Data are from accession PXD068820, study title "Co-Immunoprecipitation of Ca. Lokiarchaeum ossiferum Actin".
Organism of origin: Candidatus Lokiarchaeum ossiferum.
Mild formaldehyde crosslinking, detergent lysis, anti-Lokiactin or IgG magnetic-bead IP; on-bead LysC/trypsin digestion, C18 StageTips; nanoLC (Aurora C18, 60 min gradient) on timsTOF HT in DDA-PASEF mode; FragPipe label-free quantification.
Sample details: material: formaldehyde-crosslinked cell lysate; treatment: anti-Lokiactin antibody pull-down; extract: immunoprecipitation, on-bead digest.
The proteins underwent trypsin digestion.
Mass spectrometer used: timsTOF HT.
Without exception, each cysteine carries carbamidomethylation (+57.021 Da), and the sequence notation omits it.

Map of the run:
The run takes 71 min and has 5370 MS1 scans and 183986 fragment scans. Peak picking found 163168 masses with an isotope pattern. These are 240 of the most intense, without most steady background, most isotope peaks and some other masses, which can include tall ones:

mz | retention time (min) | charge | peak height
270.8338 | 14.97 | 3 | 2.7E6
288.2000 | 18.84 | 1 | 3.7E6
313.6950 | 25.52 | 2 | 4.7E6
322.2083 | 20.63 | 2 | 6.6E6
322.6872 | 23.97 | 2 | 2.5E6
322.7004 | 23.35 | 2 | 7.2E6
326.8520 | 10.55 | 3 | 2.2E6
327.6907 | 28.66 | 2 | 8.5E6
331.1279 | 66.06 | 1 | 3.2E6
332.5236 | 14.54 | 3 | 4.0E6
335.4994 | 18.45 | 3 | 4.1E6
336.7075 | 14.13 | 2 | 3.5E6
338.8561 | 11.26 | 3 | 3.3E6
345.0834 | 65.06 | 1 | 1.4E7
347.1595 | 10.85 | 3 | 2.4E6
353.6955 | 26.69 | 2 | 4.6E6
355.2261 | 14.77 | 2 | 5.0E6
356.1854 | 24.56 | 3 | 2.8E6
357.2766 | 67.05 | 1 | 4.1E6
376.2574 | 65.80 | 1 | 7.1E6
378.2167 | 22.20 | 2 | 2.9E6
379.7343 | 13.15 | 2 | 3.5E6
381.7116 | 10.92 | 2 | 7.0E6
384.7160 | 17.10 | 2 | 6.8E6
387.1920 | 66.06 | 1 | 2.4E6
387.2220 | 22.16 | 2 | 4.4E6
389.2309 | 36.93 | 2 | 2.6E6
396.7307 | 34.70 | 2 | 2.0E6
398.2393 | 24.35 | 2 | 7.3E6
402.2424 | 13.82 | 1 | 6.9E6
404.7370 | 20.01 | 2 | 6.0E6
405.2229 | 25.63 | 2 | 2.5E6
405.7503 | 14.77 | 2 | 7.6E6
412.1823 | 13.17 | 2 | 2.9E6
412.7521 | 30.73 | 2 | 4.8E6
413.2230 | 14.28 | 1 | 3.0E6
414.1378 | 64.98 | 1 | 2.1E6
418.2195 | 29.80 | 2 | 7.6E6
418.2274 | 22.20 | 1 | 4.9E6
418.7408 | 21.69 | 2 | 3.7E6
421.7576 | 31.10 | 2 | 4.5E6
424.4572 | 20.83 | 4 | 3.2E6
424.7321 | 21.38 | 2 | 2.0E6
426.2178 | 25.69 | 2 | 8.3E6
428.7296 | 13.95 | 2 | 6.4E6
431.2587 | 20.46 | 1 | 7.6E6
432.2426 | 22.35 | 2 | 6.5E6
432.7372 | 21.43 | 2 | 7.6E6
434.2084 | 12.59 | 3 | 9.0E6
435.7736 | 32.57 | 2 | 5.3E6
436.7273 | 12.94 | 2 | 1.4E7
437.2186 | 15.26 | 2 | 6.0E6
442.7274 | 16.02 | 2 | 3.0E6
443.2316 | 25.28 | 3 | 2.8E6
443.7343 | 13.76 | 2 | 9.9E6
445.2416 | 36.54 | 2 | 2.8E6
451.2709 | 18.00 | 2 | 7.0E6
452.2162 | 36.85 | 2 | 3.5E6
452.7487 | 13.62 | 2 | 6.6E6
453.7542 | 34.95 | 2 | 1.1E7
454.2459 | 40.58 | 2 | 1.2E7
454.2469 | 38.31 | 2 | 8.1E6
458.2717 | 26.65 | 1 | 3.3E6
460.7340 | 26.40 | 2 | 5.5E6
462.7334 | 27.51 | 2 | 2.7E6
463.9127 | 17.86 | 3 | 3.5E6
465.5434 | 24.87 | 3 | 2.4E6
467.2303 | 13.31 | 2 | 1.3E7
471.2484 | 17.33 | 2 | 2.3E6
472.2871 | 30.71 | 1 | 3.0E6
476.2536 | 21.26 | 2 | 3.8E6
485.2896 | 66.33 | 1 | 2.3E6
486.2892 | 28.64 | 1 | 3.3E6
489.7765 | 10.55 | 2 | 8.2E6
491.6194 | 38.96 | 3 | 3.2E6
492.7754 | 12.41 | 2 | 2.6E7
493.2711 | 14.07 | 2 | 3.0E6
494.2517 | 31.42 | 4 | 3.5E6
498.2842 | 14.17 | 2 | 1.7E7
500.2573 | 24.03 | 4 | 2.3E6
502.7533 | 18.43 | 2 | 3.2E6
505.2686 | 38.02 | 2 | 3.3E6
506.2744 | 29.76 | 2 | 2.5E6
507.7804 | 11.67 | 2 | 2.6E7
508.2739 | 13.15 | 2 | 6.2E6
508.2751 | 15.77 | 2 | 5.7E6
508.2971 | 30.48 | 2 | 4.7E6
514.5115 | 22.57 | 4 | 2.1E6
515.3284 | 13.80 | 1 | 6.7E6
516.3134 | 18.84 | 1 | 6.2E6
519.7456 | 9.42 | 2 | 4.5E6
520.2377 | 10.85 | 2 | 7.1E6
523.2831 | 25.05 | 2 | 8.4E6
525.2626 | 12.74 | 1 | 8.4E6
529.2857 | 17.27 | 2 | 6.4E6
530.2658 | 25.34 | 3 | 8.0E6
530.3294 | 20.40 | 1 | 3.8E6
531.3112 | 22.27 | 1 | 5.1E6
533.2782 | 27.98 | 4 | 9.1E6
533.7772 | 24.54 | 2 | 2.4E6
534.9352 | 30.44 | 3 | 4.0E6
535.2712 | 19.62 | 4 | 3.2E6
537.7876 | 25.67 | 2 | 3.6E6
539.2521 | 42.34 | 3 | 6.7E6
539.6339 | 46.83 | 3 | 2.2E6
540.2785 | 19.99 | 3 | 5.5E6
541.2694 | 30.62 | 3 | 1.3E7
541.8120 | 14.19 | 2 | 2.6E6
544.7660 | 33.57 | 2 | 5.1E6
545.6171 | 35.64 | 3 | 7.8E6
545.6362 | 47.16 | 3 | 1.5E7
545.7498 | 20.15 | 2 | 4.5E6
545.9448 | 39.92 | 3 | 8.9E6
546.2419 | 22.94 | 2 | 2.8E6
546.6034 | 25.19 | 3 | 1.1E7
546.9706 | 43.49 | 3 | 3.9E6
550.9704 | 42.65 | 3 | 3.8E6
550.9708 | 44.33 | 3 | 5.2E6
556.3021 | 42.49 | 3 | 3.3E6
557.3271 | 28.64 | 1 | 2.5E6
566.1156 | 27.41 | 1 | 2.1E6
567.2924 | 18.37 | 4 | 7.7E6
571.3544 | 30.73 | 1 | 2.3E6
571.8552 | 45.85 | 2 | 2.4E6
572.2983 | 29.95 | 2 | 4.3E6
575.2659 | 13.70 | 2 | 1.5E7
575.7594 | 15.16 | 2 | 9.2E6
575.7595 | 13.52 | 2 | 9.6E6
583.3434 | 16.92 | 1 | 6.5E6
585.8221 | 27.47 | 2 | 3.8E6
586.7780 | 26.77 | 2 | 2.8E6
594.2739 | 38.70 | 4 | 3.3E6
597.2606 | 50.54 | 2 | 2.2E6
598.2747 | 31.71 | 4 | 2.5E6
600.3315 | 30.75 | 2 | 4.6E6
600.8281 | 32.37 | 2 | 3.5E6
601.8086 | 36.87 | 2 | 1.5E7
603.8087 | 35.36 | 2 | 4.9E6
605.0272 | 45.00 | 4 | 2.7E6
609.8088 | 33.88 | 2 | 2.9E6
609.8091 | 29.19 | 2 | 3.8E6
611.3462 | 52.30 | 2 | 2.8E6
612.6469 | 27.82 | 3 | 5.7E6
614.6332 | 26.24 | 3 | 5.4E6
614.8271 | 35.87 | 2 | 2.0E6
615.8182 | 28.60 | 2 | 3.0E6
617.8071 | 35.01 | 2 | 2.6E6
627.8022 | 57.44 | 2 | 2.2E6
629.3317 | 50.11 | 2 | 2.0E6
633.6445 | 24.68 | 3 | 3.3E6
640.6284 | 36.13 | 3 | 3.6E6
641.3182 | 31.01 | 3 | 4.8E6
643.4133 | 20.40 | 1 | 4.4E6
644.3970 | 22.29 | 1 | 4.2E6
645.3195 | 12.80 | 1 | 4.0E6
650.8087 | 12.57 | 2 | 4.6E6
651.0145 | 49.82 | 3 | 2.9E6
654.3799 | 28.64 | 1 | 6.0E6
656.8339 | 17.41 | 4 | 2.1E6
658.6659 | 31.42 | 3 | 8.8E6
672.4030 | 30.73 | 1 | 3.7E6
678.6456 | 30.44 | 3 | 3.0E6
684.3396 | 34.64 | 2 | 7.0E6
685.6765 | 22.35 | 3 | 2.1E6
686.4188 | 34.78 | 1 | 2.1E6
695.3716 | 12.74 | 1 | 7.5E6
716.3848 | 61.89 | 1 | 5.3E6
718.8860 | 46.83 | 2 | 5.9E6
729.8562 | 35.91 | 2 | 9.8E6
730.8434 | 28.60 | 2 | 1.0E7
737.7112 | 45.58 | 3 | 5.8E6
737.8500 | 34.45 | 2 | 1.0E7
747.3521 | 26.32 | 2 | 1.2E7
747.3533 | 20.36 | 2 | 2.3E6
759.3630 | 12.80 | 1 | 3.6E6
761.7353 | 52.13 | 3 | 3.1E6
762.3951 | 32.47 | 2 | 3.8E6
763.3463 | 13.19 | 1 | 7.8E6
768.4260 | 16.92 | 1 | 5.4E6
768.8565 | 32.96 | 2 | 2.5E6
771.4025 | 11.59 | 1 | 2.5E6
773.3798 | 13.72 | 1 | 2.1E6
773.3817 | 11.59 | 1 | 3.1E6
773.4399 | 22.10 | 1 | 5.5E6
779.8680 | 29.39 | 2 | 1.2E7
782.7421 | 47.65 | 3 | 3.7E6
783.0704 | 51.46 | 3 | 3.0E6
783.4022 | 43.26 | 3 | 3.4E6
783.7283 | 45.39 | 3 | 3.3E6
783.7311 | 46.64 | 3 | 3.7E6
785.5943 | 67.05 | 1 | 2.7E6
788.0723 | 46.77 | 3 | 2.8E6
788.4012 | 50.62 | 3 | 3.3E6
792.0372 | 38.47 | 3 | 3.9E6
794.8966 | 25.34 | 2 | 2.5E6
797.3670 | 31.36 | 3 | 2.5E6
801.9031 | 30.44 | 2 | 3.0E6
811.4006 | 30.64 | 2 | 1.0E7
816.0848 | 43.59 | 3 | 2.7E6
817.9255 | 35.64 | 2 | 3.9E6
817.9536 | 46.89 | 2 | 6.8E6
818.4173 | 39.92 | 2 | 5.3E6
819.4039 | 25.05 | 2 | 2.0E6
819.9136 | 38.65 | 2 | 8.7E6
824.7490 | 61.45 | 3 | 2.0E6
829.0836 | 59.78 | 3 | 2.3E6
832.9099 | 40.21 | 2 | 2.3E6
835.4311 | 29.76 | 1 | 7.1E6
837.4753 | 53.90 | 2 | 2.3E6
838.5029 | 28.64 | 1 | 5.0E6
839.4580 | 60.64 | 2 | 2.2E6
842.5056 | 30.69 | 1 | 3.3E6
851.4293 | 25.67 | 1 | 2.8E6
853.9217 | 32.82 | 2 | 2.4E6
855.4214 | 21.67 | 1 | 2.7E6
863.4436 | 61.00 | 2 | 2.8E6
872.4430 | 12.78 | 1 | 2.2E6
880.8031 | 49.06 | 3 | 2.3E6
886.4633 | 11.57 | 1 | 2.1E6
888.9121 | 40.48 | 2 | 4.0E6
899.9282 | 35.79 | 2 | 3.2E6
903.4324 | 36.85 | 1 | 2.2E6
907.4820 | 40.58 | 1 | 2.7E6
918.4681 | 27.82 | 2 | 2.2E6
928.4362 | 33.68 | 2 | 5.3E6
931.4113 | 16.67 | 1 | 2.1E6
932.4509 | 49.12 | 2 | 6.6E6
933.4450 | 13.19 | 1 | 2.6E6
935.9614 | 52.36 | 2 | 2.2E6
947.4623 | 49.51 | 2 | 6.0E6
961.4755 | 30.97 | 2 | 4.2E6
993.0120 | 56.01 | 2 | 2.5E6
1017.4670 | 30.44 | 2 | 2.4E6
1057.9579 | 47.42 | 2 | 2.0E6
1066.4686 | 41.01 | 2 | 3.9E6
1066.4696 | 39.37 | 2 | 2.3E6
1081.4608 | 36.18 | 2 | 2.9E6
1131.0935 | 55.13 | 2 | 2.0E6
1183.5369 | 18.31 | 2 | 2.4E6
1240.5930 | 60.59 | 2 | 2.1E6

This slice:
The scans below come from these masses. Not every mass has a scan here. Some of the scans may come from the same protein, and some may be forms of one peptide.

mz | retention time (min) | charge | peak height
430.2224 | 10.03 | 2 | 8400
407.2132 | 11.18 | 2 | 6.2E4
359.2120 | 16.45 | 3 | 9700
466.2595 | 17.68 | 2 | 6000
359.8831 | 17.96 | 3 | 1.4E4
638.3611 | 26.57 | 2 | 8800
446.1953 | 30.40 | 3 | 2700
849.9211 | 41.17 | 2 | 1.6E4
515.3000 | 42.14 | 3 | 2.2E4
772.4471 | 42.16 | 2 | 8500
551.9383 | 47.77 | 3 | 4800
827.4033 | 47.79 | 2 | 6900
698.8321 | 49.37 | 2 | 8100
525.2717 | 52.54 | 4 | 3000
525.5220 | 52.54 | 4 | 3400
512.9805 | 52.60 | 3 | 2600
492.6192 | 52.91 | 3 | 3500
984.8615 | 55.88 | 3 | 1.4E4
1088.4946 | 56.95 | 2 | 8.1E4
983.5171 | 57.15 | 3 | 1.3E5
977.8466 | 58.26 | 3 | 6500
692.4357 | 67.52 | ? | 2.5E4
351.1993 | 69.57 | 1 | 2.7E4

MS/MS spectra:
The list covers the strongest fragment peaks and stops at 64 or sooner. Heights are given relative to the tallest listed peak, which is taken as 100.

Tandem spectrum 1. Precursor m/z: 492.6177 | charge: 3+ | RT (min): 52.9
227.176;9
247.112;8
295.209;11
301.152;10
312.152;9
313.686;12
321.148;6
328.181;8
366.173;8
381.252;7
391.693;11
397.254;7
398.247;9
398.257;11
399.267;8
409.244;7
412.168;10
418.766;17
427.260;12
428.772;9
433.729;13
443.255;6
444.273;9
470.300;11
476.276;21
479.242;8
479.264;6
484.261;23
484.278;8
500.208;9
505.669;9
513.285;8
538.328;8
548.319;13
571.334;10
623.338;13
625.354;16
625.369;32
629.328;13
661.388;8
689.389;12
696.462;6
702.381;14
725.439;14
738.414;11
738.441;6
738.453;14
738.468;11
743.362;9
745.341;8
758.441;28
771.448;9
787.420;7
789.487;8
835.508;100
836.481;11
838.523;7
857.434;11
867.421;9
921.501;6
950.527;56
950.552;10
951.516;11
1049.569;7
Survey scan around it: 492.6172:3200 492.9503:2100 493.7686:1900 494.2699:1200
Sequence: EAIIVDPLLDHLK
Match probability: 99%
Other contenders: -
Peak assignments: 397.254 is y(3) +HLK, 625.369 is y(5) +LD, 738.453 is y(6) +L, 835.508 is y(7) +P, 950.527 is y(8) +D, 427.260 is b(4), 738.414 is b(7) +VDP, 409.244 is b(4)-18, 623.338 is b(6)-18, 479.264 is internal-LLDH

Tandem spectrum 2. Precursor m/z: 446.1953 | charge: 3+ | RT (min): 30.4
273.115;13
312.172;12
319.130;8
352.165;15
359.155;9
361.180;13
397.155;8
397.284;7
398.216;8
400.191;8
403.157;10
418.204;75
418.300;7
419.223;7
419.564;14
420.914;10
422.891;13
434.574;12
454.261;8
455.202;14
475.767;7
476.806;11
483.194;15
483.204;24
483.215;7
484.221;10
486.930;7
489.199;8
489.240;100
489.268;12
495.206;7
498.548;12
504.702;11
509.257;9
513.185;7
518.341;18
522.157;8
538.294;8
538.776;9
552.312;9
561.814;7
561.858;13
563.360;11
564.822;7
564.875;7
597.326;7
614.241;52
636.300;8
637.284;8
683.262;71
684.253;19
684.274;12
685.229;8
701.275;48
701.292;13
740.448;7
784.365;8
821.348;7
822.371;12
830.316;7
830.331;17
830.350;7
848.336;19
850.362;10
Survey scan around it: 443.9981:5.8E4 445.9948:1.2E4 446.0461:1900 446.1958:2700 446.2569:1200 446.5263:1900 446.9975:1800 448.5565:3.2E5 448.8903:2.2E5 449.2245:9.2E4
Sequence: E[Methyl]HAMMSFAGADR
Match probability: 85%
Other contenders: something else - 15%
Peak assignments: 361.180 is y(3) +ADR, 418.204 is y(4) +G, 489.240 is y(5) +A, 636.300 is y(6) +F, 352.165 is b(3) +E[Methyl]HA, 483.204 is b(4) +M, 614.241 is b(5) +M, 701.275 is b(6) +S, 848.336 is b(7) +F, 273.115 is y(2)-17, 400.191 is y(4)-18, 683.262 is b(6)-18, 830.331 is b(7)-18, 455.202 is a(4)

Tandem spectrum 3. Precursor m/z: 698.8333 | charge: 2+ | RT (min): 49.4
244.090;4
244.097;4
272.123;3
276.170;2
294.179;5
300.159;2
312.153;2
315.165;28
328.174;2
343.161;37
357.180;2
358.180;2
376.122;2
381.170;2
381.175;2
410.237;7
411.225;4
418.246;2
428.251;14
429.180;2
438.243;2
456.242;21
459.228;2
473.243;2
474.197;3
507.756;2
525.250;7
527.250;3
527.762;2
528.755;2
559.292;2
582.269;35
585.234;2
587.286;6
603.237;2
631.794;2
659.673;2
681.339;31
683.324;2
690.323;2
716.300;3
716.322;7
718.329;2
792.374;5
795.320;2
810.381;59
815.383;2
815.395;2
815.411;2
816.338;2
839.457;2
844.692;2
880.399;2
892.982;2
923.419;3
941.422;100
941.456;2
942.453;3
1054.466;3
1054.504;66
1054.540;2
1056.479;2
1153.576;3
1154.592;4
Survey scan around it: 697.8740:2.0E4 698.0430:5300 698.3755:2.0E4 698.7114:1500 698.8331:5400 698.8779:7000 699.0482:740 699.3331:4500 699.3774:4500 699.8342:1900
Sequence: AGDVIMEVGCAFK
Match probability: 99%
Other contenders: -
Peak assignments: 294.179 is y(2) +FK, 525.250 is y(4) +CA, 582.269 is y(5) +G, 681.339 is y(6) +V, 810.381 is y(7) +E, 941.422 is y(8) +M, 1054.504 is y(9) +I, 527.762 is y(9)^2, 1153.576 is y(10) +V, 244.090 is b(3) +AGD, 343.161 is b(4) +V, 456.242 is b(5) +I, 587.286 is b(6) +M, 716.322 is b(7) +E, 815.395 is b(8) +V, 276.170 is y(2)-18, 792.374 is y(7)-18, 923.419 is y(8)-18, 315.165 is a(4), 428.251 is a(5), 559.292 is a(6), 690.323 is precursor-17^2, 272.123 is internal-GDV, 459.228 is internal-DVIM, 473.243 is internal-VIME

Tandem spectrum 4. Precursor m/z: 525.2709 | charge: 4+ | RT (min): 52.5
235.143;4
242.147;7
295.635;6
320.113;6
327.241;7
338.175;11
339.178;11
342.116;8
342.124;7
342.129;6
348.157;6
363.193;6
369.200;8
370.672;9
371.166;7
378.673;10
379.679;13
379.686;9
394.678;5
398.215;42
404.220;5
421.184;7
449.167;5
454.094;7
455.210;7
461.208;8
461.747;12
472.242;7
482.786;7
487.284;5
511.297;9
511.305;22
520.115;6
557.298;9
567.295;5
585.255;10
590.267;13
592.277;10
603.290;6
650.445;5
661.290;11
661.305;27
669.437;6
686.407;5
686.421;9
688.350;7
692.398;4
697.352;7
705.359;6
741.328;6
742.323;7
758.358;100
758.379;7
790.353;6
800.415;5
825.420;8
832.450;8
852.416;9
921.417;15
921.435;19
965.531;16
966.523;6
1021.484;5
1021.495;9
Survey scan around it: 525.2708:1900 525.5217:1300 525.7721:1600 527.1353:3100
Sequence: FLHLPEDIIVYPAHDYR
Match probability: 99%
Other contenders: -
Peak assignments: 590.267 is y(4), 295.635 is y(4)^2, 661.305 is y(5) +A, 758.358 is y(6) +P, 379.686 is y(6)^2, 921.417 is y(7) +Y, 461.208 is y(7)^2, 567.295 is y(9)^2 +IV, 398.215 is b(3) +FLH, 511.305 is b(4) +L, 369.200 is b(6)^2 +PE, 852.416 is b(7) +D, 741.328 is y(6)-17, 370.672 is y(6)-18^2, 371.166 is y(6)-17^2, 342.129 is internal-PED, 421.184 is internal-PAHD, 455.210 is internal-LPED

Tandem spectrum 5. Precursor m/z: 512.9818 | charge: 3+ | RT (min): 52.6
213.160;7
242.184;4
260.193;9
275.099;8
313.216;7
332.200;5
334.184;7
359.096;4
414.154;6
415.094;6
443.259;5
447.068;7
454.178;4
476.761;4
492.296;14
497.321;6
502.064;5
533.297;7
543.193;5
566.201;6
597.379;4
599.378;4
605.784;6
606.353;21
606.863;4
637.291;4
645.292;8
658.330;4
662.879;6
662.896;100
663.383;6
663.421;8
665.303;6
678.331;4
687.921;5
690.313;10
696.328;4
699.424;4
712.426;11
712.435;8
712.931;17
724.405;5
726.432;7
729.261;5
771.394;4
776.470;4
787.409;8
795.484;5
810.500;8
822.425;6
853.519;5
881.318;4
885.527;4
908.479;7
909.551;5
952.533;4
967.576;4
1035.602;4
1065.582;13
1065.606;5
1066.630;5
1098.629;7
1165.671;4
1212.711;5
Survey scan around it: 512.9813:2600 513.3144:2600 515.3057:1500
Sequence: LVLLDVREPIELK
Match probability: 99%
Other contenders: -
Peak assignments: 260.193 is y(2) +LK, 599.378 is y(5) +PIE, 492.296 is y(8)^2 +VRE, 1098.629 is y(9) +D, 606.353 is y(10)^2 +L, 662.896 is y(11)^2 +L, 712.426 is y(12)^2 +V, 213.160 is b(2) +LV, 1035.602 is b(9), 242.184 is y(2)-18, 712.931 is y(12)^2 iso1

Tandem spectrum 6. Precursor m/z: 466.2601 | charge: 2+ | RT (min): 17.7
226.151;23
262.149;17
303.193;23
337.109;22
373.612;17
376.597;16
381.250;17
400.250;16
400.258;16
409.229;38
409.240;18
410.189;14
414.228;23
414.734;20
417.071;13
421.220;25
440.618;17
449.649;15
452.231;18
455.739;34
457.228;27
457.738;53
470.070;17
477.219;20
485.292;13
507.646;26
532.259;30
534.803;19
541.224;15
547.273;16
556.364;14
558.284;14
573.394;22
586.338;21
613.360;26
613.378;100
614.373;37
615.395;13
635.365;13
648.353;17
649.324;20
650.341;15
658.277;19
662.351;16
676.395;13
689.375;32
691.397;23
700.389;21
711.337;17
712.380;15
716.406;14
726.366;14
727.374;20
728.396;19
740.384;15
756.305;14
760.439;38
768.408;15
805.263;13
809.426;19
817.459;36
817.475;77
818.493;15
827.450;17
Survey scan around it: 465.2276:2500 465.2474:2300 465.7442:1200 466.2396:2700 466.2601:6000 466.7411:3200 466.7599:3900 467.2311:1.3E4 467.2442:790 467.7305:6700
Sequence: NGFGRPVGK
Match probability: 99%
Other contenders: -
Peak assignments: 400.258 is y(4), 556.364 is y(5) +R, 613.378 is y(6) +G, 760.439 is y(7) +F, 817.475 is y(8) +G, 409.240 is y(8)^2, 532.259 is b(5), 728.396 is b(7) +PV, 700.389 is a(7), 457.738 is precursor-17^2

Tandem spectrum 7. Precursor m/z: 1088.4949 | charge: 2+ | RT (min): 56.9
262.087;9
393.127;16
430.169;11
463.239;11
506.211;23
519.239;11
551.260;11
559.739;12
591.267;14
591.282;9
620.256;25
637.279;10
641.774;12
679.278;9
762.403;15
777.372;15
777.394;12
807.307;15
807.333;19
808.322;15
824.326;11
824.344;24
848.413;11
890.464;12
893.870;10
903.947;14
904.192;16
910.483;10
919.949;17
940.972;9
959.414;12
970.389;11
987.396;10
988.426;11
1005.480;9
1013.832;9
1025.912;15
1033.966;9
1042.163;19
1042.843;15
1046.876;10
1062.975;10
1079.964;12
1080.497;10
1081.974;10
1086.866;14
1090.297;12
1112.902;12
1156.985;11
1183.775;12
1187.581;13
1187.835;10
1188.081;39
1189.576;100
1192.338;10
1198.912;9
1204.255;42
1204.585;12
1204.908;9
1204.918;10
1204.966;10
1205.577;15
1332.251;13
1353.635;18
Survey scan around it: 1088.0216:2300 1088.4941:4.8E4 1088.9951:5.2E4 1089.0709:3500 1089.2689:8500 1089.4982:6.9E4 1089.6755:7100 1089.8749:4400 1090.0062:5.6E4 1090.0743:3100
Sequence: TCMINGFYPSDISVEWEK
Match probability: 99%
Other contenders: -
Peak assignments: 591.282 is y(4), 777.372 is y(6) +SV, 890.464 is y(7) +I, 1005.480 is y(8) +D, 1189.576 is y(10) +PS, 262.087 is b(2) +TC, 393.127 is b(3) +M, 506.211 is b(4) +I, 620.256 is b(5) +N, 824.344 is b(7) +GF, 970.389 is b(8)-17

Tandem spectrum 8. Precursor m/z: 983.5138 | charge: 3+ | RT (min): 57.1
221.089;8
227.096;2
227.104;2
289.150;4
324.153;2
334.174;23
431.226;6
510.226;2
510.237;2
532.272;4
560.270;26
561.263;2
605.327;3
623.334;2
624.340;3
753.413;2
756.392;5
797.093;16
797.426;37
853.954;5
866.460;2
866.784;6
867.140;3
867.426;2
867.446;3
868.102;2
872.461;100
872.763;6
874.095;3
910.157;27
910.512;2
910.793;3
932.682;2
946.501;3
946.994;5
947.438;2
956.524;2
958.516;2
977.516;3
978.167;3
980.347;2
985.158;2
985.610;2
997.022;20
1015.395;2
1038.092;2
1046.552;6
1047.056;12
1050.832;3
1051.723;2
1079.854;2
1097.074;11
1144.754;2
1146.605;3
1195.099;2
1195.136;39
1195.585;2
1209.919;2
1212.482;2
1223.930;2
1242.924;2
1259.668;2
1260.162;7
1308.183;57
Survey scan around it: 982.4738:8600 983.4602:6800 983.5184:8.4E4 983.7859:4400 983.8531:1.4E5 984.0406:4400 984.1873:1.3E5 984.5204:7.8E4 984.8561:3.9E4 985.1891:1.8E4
Sequence: GYLPEPVTVTWNSGTLTNGVRTFPSVR
Match probability: 90%
Other contenders: -
Peak assignments: 946.501 is y(17)^2, 997.022 is y(18)^2 +T, 1046.552 is y(19)^2 +V, 1097.074 is y(20)^2 +T, 1146.605 is y(21)^2 +V, 1195.136 is y(22)^2 +P, 1259.668 is y(23)^2 +E, 1308.183 is y(24)^2 +P, 872.461 is y(24)^3, 910.157 is y(25)^3 +L, 221.089 is b(2) +GY, 334.174 is b(3) +L, 431.226 is b(4) +P, 560.270 is b(5) +E, 756.392 is b(7) +PV, 956.524 is b(9) +TV, 977.516 is precursor-18^3, 227.104 is internal-PE, 324.153 is internal-PEP, 1047.056 is y(19)^2 iso1

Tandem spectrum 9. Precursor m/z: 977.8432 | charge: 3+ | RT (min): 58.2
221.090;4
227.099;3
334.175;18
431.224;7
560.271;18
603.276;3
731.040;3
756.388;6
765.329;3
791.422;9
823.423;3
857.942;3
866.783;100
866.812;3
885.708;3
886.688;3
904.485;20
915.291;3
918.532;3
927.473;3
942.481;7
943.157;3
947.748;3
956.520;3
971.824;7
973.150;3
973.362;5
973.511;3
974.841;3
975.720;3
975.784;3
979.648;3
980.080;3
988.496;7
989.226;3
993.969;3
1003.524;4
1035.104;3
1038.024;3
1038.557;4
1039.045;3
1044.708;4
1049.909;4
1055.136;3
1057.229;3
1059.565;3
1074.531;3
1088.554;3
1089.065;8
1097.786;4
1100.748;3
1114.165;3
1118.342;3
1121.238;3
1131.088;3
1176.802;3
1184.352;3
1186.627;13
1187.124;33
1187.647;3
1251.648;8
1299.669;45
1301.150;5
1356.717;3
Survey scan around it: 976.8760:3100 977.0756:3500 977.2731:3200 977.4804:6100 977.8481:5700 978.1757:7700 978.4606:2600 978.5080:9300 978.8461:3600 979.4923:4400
Sequence: GYLPEPVTVTWN[Ammonia-loss]SGTLTNGVRTFPSVR
Match probability: 15%
Other contenders: GYLPEPVTVTWNSGTLTN[Ammonia-loss]GVRTFPSVR - 15%; something else - 70%
Peak assignments (top candidate): 988.496 is y(18)^2, 1038.024 is y(19)^2 +V, 1088.554 is y(20)^2 +T, 1186.627 is y(22)^2 +PV, 1299.669 is y(24)^2 +PE, 221.090 is b(2) +GY, 334.175 is b(3) +L, 431.224 is b(4) +P, 560.271 is b(5) +E, 756.388 is b(7) +PV, 956.520 is b(9) +TV, 971.824 is precursor-18^3, 1187.124 is y(22)^2 iso1

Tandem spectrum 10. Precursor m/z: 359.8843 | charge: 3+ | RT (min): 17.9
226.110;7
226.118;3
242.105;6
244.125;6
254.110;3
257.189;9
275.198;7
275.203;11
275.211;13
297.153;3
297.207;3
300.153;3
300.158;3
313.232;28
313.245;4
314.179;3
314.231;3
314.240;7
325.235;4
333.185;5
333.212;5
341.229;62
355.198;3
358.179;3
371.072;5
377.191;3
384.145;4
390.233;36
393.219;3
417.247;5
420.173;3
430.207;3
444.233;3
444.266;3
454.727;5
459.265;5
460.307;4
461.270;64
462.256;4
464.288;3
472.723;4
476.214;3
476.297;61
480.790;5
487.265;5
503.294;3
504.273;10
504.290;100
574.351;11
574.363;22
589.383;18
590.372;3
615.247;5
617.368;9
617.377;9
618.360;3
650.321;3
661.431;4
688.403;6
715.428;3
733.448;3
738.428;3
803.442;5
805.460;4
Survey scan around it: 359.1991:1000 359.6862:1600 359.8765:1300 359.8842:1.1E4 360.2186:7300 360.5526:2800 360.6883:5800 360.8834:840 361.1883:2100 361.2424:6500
Sequence: RALYIADKK
Match probability: 99%
Other contenders: -
Peak assignments: 275.211 is y(2) +KK, 390.233 is y(3) +D, 461.270 is y(4) +A, 574.351 is y(5) +I, 341.229 is b(3) +RAL, 504.290 is b(4) +Y, 617.377 is b(5) +I, 688.403 is b(6) +A, 803.442 is b(7) +D, 417.247 is y(7)-17^2, 487.265 is b(4)-17, 393.219 is b(7)-18^2, 313.232 is a(3), 476.297 is a(4), 589.383 is a(5), 300.153 is internal-IAD

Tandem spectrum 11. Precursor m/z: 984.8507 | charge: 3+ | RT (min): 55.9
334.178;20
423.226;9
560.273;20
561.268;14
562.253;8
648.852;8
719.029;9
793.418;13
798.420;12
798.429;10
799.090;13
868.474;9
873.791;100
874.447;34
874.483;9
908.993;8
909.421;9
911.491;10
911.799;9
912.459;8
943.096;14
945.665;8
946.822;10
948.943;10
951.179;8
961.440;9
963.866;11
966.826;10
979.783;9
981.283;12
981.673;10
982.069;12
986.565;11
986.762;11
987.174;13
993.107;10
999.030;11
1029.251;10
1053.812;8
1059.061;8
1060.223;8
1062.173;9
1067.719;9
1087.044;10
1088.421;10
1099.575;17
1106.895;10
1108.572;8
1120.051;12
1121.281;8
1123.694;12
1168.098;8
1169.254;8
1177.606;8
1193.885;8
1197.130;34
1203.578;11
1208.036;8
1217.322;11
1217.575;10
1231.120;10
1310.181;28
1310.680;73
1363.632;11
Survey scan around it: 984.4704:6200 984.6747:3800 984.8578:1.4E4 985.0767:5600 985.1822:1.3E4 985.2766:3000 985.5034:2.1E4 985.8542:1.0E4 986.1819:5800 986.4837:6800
Sequence: unknown

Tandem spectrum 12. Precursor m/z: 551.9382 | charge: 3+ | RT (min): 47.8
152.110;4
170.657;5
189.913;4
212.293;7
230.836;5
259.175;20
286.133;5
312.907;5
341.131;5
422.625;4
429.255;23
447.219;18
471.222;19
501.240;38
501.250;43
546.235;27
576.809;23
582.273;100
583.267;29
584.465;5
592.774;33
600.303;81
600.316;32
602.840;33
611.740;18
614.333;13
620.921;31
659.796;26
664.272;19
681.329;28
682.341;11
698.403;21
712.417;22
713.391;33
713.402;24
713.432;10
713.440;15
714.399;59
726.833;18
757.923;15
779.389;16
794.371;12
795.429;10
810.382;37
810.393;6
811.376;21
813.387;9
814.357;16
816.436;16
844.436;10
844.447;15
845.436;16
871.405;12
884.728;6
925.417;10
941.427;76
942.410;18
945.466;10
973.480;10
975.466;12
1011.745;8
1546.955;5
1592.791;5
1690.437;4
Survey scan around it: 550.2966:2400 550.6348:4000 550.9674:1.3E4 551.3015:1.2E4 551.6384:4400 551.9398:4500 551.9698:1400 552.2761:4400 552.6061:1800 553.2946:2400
Relative to scan 3, the neutral mass is about 257.14 Da heavier. Shared peaks include scan 3's y(5), y(6), y(7) and y(8). Shifted by that mass: scan 3's b(3) to 501.240 (b(5) here), b(5) to 713.391 (b(7) here), b(6) to 844.436 (b(8) here), b(7) to 973.480 (b(9) here).
Sequence: TRAGDVIMEVGCAFK
Match probability: 90%
Other contenders: -
Peak assignments: 582.273 is y(5), 681.329 is y(6) +V, 810.382 is y(7) +E, 941.427 is y(8) +M, 471.222 is y(8)^2, 501.240 is b(5), 600.316 is b(6) +V, 713.391 is b(7) +I, 844.436 is b(8) +M, 973.480 is b(9) +E, 816.436 is a(8)

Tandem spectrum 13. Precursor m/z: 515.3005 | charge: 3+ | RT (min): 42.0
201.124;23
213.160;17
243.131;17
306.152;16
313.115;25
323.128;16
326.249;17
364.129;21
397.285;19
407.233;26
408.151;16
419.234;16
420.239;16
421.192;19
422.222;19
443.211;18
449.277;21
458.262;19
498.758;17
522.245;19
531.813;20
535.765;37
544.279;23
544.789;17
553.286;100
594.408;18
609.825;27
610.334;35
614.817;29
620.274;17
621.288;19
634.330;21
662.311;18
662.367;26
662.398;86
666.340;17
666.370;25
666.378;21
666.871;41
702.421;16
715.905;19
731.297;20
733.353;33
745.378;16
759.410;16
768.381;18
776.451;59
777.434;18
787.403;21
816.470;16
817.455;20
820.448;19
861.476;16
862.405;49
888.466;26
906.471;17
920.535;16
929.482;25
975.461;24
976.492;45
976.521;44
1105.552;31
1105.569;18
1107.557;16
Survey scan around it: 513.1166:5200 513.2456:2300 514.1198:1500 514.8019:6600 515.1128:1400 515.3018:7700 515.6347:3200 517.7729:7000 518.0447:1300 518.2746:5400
Sequence: IVLLEAENPAHIPK
Match probability: 99%
Other contenders: -
Peak assignments: 662.398 is y(6), 776.451 is y(7) +N, 976.521 is y(9) +AE, 1105.569 is y(10) +E, 553.286 is y(10)^2, 609.825 is y(11)^2 +L, 666.370 is y(12)^2 +L, 715.905 is y(13)^2 +V, 213.160 is b(2) +IV, 326.249 is b(3) +L, 759.410 is y(7)-17, 888.466 is y(8)-17, 544.279 is y(10)-18^2, 443.211 is internal-LEAE, 666.871 is y(12)^2 iso1

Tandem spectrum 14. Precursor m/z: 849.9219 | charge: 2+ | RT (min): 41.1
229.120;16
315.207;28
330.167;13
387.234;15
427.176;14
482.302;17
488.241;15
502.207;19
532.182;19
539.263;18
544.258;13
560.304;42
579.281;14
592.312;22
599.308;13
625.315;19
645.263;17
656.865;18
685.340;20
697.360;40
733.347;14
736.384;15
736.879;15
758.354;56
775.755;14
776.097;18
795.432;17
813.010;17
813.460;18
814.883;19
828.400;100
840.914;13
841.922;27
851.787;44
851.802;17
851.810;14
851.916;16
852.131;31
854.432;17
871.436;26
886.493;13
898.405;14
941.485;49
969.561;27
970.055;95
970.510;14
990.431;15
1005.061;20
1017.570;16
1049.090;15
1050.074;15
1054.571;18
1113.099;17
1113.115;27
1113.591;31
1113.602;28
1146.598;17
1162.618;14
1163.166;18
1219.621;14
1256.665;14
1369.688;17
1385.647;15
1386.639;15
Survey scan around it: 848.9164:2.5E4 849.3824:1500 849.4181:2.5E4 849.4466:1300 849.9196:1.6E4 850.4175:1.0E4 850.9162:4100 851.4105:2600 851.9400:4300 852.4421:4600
Sequence: DITDAELIMHSSAPAK
Match probability: 99%
Other contenders: -
Peak assignments: 315.207 is y(3) +PAK, 560.304 is y(6) +SSA, 697.360 is y(7) +H, 828.400 is y(8) +M, 941.485 is y(9) +I, 1054.571 is y(10) +L, 592.312 is y(11)^2 +E, 1369.688 is y(13) +DA, 685.340 is y(13)^2, 229.120 is b(2) +DI, 330.167 is b(3) +T, 645.263 is b(6) +DAE, 758.354 is b(7) +L, 871.436 is b(8) +I, 427.176 is b(4)-18, 840.914 is precursor-18^2

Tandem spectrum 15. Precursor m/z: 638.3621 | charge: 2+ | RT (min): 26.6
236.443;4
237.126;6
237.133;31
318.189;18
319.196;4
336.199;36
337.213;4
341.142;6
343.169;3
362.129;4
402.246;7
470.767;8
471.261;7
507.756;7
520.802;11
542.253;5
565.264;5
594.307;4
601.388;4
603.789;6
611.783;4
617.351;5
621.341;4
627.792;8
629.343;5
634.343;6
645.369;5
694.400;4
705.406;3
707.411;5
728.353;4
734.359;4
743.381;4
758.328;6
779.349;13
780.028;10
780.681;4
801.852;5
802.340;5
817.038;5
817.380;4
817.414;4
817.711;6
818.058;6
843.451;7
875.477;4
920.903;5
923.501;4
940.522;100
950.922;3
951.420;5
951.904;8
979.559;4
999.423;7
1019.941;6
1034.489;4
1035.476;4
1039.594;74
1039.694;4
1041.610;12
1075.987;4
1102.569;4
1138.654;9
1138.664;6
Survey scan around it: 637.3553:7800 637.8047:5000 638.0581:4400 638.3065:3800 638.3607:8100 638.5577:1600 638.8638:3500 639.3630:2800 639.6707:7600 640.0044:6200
Sequence: HVVPNEVVVQR
Match probability: 90%
Other contenders: -
Peak assignments: 402.246 is y(3) +VQR, 940.522 is y(8), 470.767 is y(8)^2, 1039.594 is y(9) +V, 1138.654 is y(10) +V, 237.133 is b(2) +HV, 336.199 is b(3) +V, 923.501 is y(8)-17, 318.189 is b(3)-18

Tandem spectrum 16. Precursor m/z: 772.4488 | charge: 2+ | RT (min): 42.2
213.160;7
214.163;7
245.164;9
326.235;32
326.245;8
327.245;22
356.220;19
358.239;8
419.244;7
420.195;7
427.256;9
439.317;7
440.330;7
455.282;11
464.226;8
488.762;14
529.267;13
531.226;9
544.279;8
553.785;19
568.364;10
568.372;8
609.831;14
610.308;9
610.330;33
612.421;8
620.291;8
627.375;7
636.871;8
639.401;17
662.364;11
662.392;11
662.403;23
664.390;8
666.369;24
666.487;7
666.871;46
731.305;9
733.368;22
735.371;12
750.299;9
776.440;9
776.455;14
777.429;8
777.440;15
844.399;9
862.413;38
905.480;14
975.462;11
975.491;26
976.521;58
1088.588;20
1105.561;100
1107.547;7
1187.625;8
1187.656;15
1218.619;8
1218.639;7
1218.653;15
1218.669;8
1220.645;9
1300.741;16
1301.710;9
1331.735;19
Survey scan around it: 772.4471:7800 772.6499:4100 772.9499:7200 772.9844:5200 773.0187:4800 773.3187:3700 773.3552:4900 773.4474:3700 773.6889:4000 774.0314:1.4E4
The same neutral mass as scan 13, at another charge and at about the same time. The peaks in common include that scan's b(2), b(3), y(6), y(7), y(9), y(10), y(11)^2 and y(12)^2.
Sequence: IVLLEAENPAHIPK
Match probability: 99%
Other contenders: -
Peak assignments: 662.403 is y(6), 776.440 is y(7) +N, 905.480 is y(8) +E, 976.521 is y(9) +A, 488.762 is y(9)^2, 1105.561 is y(10) +E, 1218.653 is y(11) +L, 609.831 is y(11)^2, 1331.735 is y(12) +L, 666.369 is y(12)^2, 213.160 is b(2) +IV, 326.245 is b(3) +L, 568.372 is b(5) +LE, 639.401 is b(6) +A, 1187.656 is b(11), 1300.741 is b(12) +I, 544.279 is y(10)-18^2, 356.220 is internal-LLE, 419.244 is internal-PAHI, 427.256 is internal-LLEA

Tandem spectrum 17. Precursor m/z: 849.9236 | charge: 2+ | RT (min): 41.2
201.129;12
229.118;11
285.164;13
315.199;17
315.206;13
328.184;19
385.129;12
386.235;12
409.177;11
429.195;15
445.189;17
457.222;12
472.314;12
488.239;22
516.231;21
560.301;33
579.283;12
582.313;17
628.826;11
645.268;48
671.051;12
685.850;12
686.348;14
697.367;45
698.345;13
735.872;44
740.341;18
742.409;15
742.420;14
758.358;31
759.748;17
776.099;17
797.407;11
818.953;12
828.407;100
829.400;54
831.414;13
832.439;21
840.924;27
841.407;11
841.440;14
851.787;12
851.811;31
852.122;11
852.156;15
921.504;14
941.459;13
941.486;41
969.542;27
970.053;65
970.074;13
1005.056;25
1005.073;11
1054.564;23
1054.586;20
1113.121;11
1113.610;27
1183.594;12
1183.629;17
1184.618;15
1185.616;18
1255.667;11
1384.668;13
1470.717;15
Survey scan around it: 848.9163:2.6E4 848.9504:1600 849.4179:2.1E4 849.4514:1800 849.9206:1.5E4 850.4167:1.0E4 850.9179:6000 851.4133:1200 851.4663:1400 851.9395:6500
The same precursor as scan 14 and at about the same time. Recurring here: that scan's b(6), b(7), y(3), y(6), y(7), y(8), y(9) and y(10).
Sequence: DITDAELIMHSSAPAK
Match probability: 99%
Other contenders: -
Peak assignments: 315.206 is y(3) +PAK, 386.235 is y(4) +A, 560.301 is y(6) +SS, 697.367 is y(7) +H, 828.407 is y(8) +M, 941.486 is y(9) +I, 1054.564 is y(10) +L, 1183.629 is y(11) +E, 1470.717 is y(14) +TDA, 735.872 is y(14)^2, 229.118 is b(2) +DI, 445.189 is b(4) +TD, 516.231 is b(5) +A, 645.268 is b(6) +E, 758.358 is b(7) +L, 1384.668 is b(13), 740.341 is b(7)-18, 488.239 is a(5), 840.924 is precursor-18^2, 841.407 is precursor-17^2, 429.195 is internal-DAEL

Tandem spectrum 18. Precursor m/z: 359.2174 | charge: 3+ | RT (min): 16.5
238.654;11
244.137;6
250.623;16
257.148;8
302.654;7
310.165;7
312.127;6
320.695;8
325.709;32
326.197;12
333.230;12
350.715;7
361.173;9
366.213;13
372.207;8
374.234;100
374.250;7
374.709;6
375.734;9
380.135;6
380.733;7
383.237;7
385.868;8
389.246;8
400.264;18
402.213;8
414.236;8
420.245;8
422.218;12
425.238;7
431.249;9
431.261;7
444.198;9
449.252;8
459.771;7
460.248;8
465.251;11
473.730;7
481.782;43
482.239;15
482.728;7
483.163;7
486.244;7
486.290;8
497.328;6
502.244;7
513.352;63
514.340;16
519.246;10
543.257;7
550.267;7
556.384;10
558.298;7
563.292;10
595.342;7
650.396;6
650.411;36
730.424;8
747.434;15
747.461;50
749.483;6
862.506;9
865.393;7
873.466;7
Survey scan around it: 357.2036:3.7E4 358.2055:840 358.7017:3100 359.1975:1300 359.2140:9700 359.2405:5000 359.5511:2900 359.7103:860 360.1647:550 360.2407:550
Sequence: ITNPHLKPR
Match probability: 99%
Other contenders: -
Peak assignments: 400.264 is y(3) +KPR, 513.352 is y(4) +L, 650.411 is y(5) +H, 325.709 is y(5)^2, 747.461 is y(6) +P, 374.234 is y(6)^2, 431.261 is y(7)^2 +N, 481.782 is y(8)^2 +T, 563.292 is b(5), 383.237 is y(3)-17, 730.424 is y(6)-17

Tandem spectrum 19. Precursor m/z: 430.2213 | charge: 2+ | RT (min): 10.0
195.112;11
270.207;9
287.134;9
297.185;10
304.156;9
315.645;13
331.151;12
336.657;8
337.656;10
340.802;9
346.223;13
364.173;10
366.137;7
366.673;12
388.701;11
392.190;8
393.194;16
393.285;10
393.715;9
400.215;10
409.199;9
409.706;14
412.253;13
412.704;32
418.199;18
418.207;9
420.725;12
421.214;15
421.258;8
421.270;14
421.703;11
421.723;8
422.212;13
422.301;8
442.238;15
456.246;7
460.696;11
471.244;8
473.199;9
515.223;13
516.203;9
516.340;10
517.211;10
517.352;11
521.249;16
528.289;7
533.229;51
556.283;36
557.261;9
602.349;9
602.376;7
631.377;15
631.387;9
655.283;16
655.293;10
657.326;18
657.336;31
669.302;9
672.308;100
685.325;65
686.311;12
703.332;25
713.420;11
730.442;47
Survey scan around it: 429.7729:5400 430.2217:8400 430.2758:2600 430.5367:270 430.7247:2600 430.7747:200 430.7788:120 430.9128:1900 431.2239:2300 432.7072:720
Sequence: GIRDNER
Match probability: 50%
Other contenders: something else - 50%
Peak assignments: 304.156 is y(2) +ER, 418.207 is y(3) +N, 533.229 is y(4) +D, 442.238 is b(4), 556.283 is b(5) +N, 685.325 is b(6) +E, 287.134 is y(2)-17, 515.223 is y(4)-18, 516.203 is y(4)-17, 672.308 is y(5)-17, 336.657 is y(5)-17^2, 393.194 is y(6)-17^2, 528.289 is a(5), 657.326 is a(6), 421.214 is precursor-18^2, 421.703 is precursor-17^2

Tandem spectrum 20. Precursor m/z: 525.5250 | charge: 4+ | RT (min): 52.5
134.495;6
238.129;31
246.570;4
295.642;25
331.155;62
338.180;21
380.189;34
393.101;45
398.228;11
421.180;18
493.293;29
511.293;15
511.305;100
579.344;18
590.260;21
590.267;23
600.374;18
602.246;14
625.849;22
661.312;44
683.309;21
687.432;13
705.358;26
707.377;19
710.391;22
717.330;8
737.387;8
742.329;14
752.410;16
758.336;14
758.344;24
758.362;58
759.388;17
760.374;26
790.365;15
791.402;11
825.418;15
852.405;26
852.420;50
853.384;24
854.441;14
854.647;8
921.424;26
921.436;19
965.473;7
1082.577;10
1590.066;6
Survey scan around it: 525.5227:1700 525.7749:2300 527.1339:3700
Sequence: FLHLPEDIIVYPAHDYR isolated at M+1
Match probability: 99%
Other contenders: -
Peak assignments: 338.180 is y(2) +YR, 590.267 is y(4) +HD, 295.642 is y(4)^2, 661.312 is y(5) +A, 331.155 is y(5)^2, 758.362 is y(6) +P, 921.424 is y(7) +Y, 511.305 is b(4), 737.387 is b(6) +PE, 852.420 is b(7) +D, 493.293 is b(4)-18, 710.391 is b(12)-18^2

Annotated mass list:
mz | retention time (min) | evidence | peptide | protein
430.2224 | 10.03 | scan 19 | GIRDNER (uncertain) | GSN of Bos taurus, a contaminant, if the peptide is right
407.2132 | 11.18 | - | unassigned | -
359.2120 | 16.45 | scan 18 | ITNPHLKPR | Hydroxyacylglutathione hydrolase (A0ABY6HKI3)
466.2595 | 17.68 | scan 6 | NGFGRPVGK | 50S ribosomal protein L10e (A0ABY6HMU7)
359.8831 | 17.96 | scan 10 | RALYIADKK | 50S ribosomal protein L10e (A0ABY6HMU7)
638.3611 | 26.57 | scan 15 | HVVPNEVVVQR | GSN of Bos taurus, a contaminant
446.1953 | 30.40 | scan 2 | E[Methyl]HAMMSFAGADR | 50S ribosomal protein L10e (A0ABY6HMU7)
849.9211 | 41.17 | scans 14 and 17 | DITDAELIMHSSAPAK | Hydroxyacylglutathione hydrolase (A0ABY6HKI3)
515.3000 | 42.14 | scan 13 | IVLLEAENPAHIPK | 50S ribosomal protein L10e (A0ABY6HMU7)
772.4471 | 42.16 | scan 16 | IVLLEAENPAHIPK | 50S ribosomal protein L10e (A0ABY6HMU7)
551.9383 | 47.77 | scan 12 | TRAGDVIMEVGCAFK | 50S ribosomal protein L10e (A0ABY6HMU7)
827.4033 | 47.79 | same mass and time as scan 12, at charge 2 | TRAGDVIMEVGCAFK | 50S ribosomal protein L10e (A0ABY6HMU7)
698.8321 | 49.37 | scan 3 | AGDVIMEVGCAFK | 50S ribosomal protein L10e (A0ABY6HMU7)
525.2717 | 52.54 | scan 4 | FLHLPEDIIVYPAHDYR | Hydroxyacylglutathione hydrolase (A0ABY6HKI3)
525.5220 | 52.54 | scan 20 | FLHLPEDIIVYPAHDYR isolated at M+1 | Hydroxyacylglutathione hydrolase (A0ABY6HKI3)
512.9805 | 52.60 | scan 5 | LVLLDVREPIELK | Hydroxyacylglutathione hydrolase (A0ABY6HKI3)
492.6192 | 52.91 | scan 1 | EAIIVDPLLDHLK | Hydroxyacylglutathione hydrolase (A0ABY6HKI3)
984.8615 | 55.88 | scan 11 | unassigned | -
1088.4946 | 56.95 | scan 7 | TCMINGFYPSDISVEWEK | -
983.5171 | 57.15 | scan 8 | GYLPEPVTVTWNSGTLTNGVRTFPSVR | -
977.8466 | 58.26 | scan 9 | GYLPEPVTVTWN[Ammonia-loss]SGTLTNGVRTFPSVR (only a guess) | -
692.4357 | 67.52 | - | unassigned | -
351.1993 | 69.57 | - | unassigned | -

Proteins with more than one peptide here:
- Scans 1, 4, 5, 14, 17, 18 and 20: 5 peptides of Hydroxyacylglutathione hydrolase (NEF87_000318, A0ABY6HKI3). These scans cover residues 25-37, 71-86, 159-175, 187-195 and 274-286 of its 360 residues.
- Scans 2, 3, 6, 10, 12, 13 and 16: 6 peptides of 50S ribosomal protein L10e (NEF87_000099, A0ABY6HMU7). These scans cover residues 104-115, 122-130, 134-148, 155-163 and 170-183 of its 200 residues.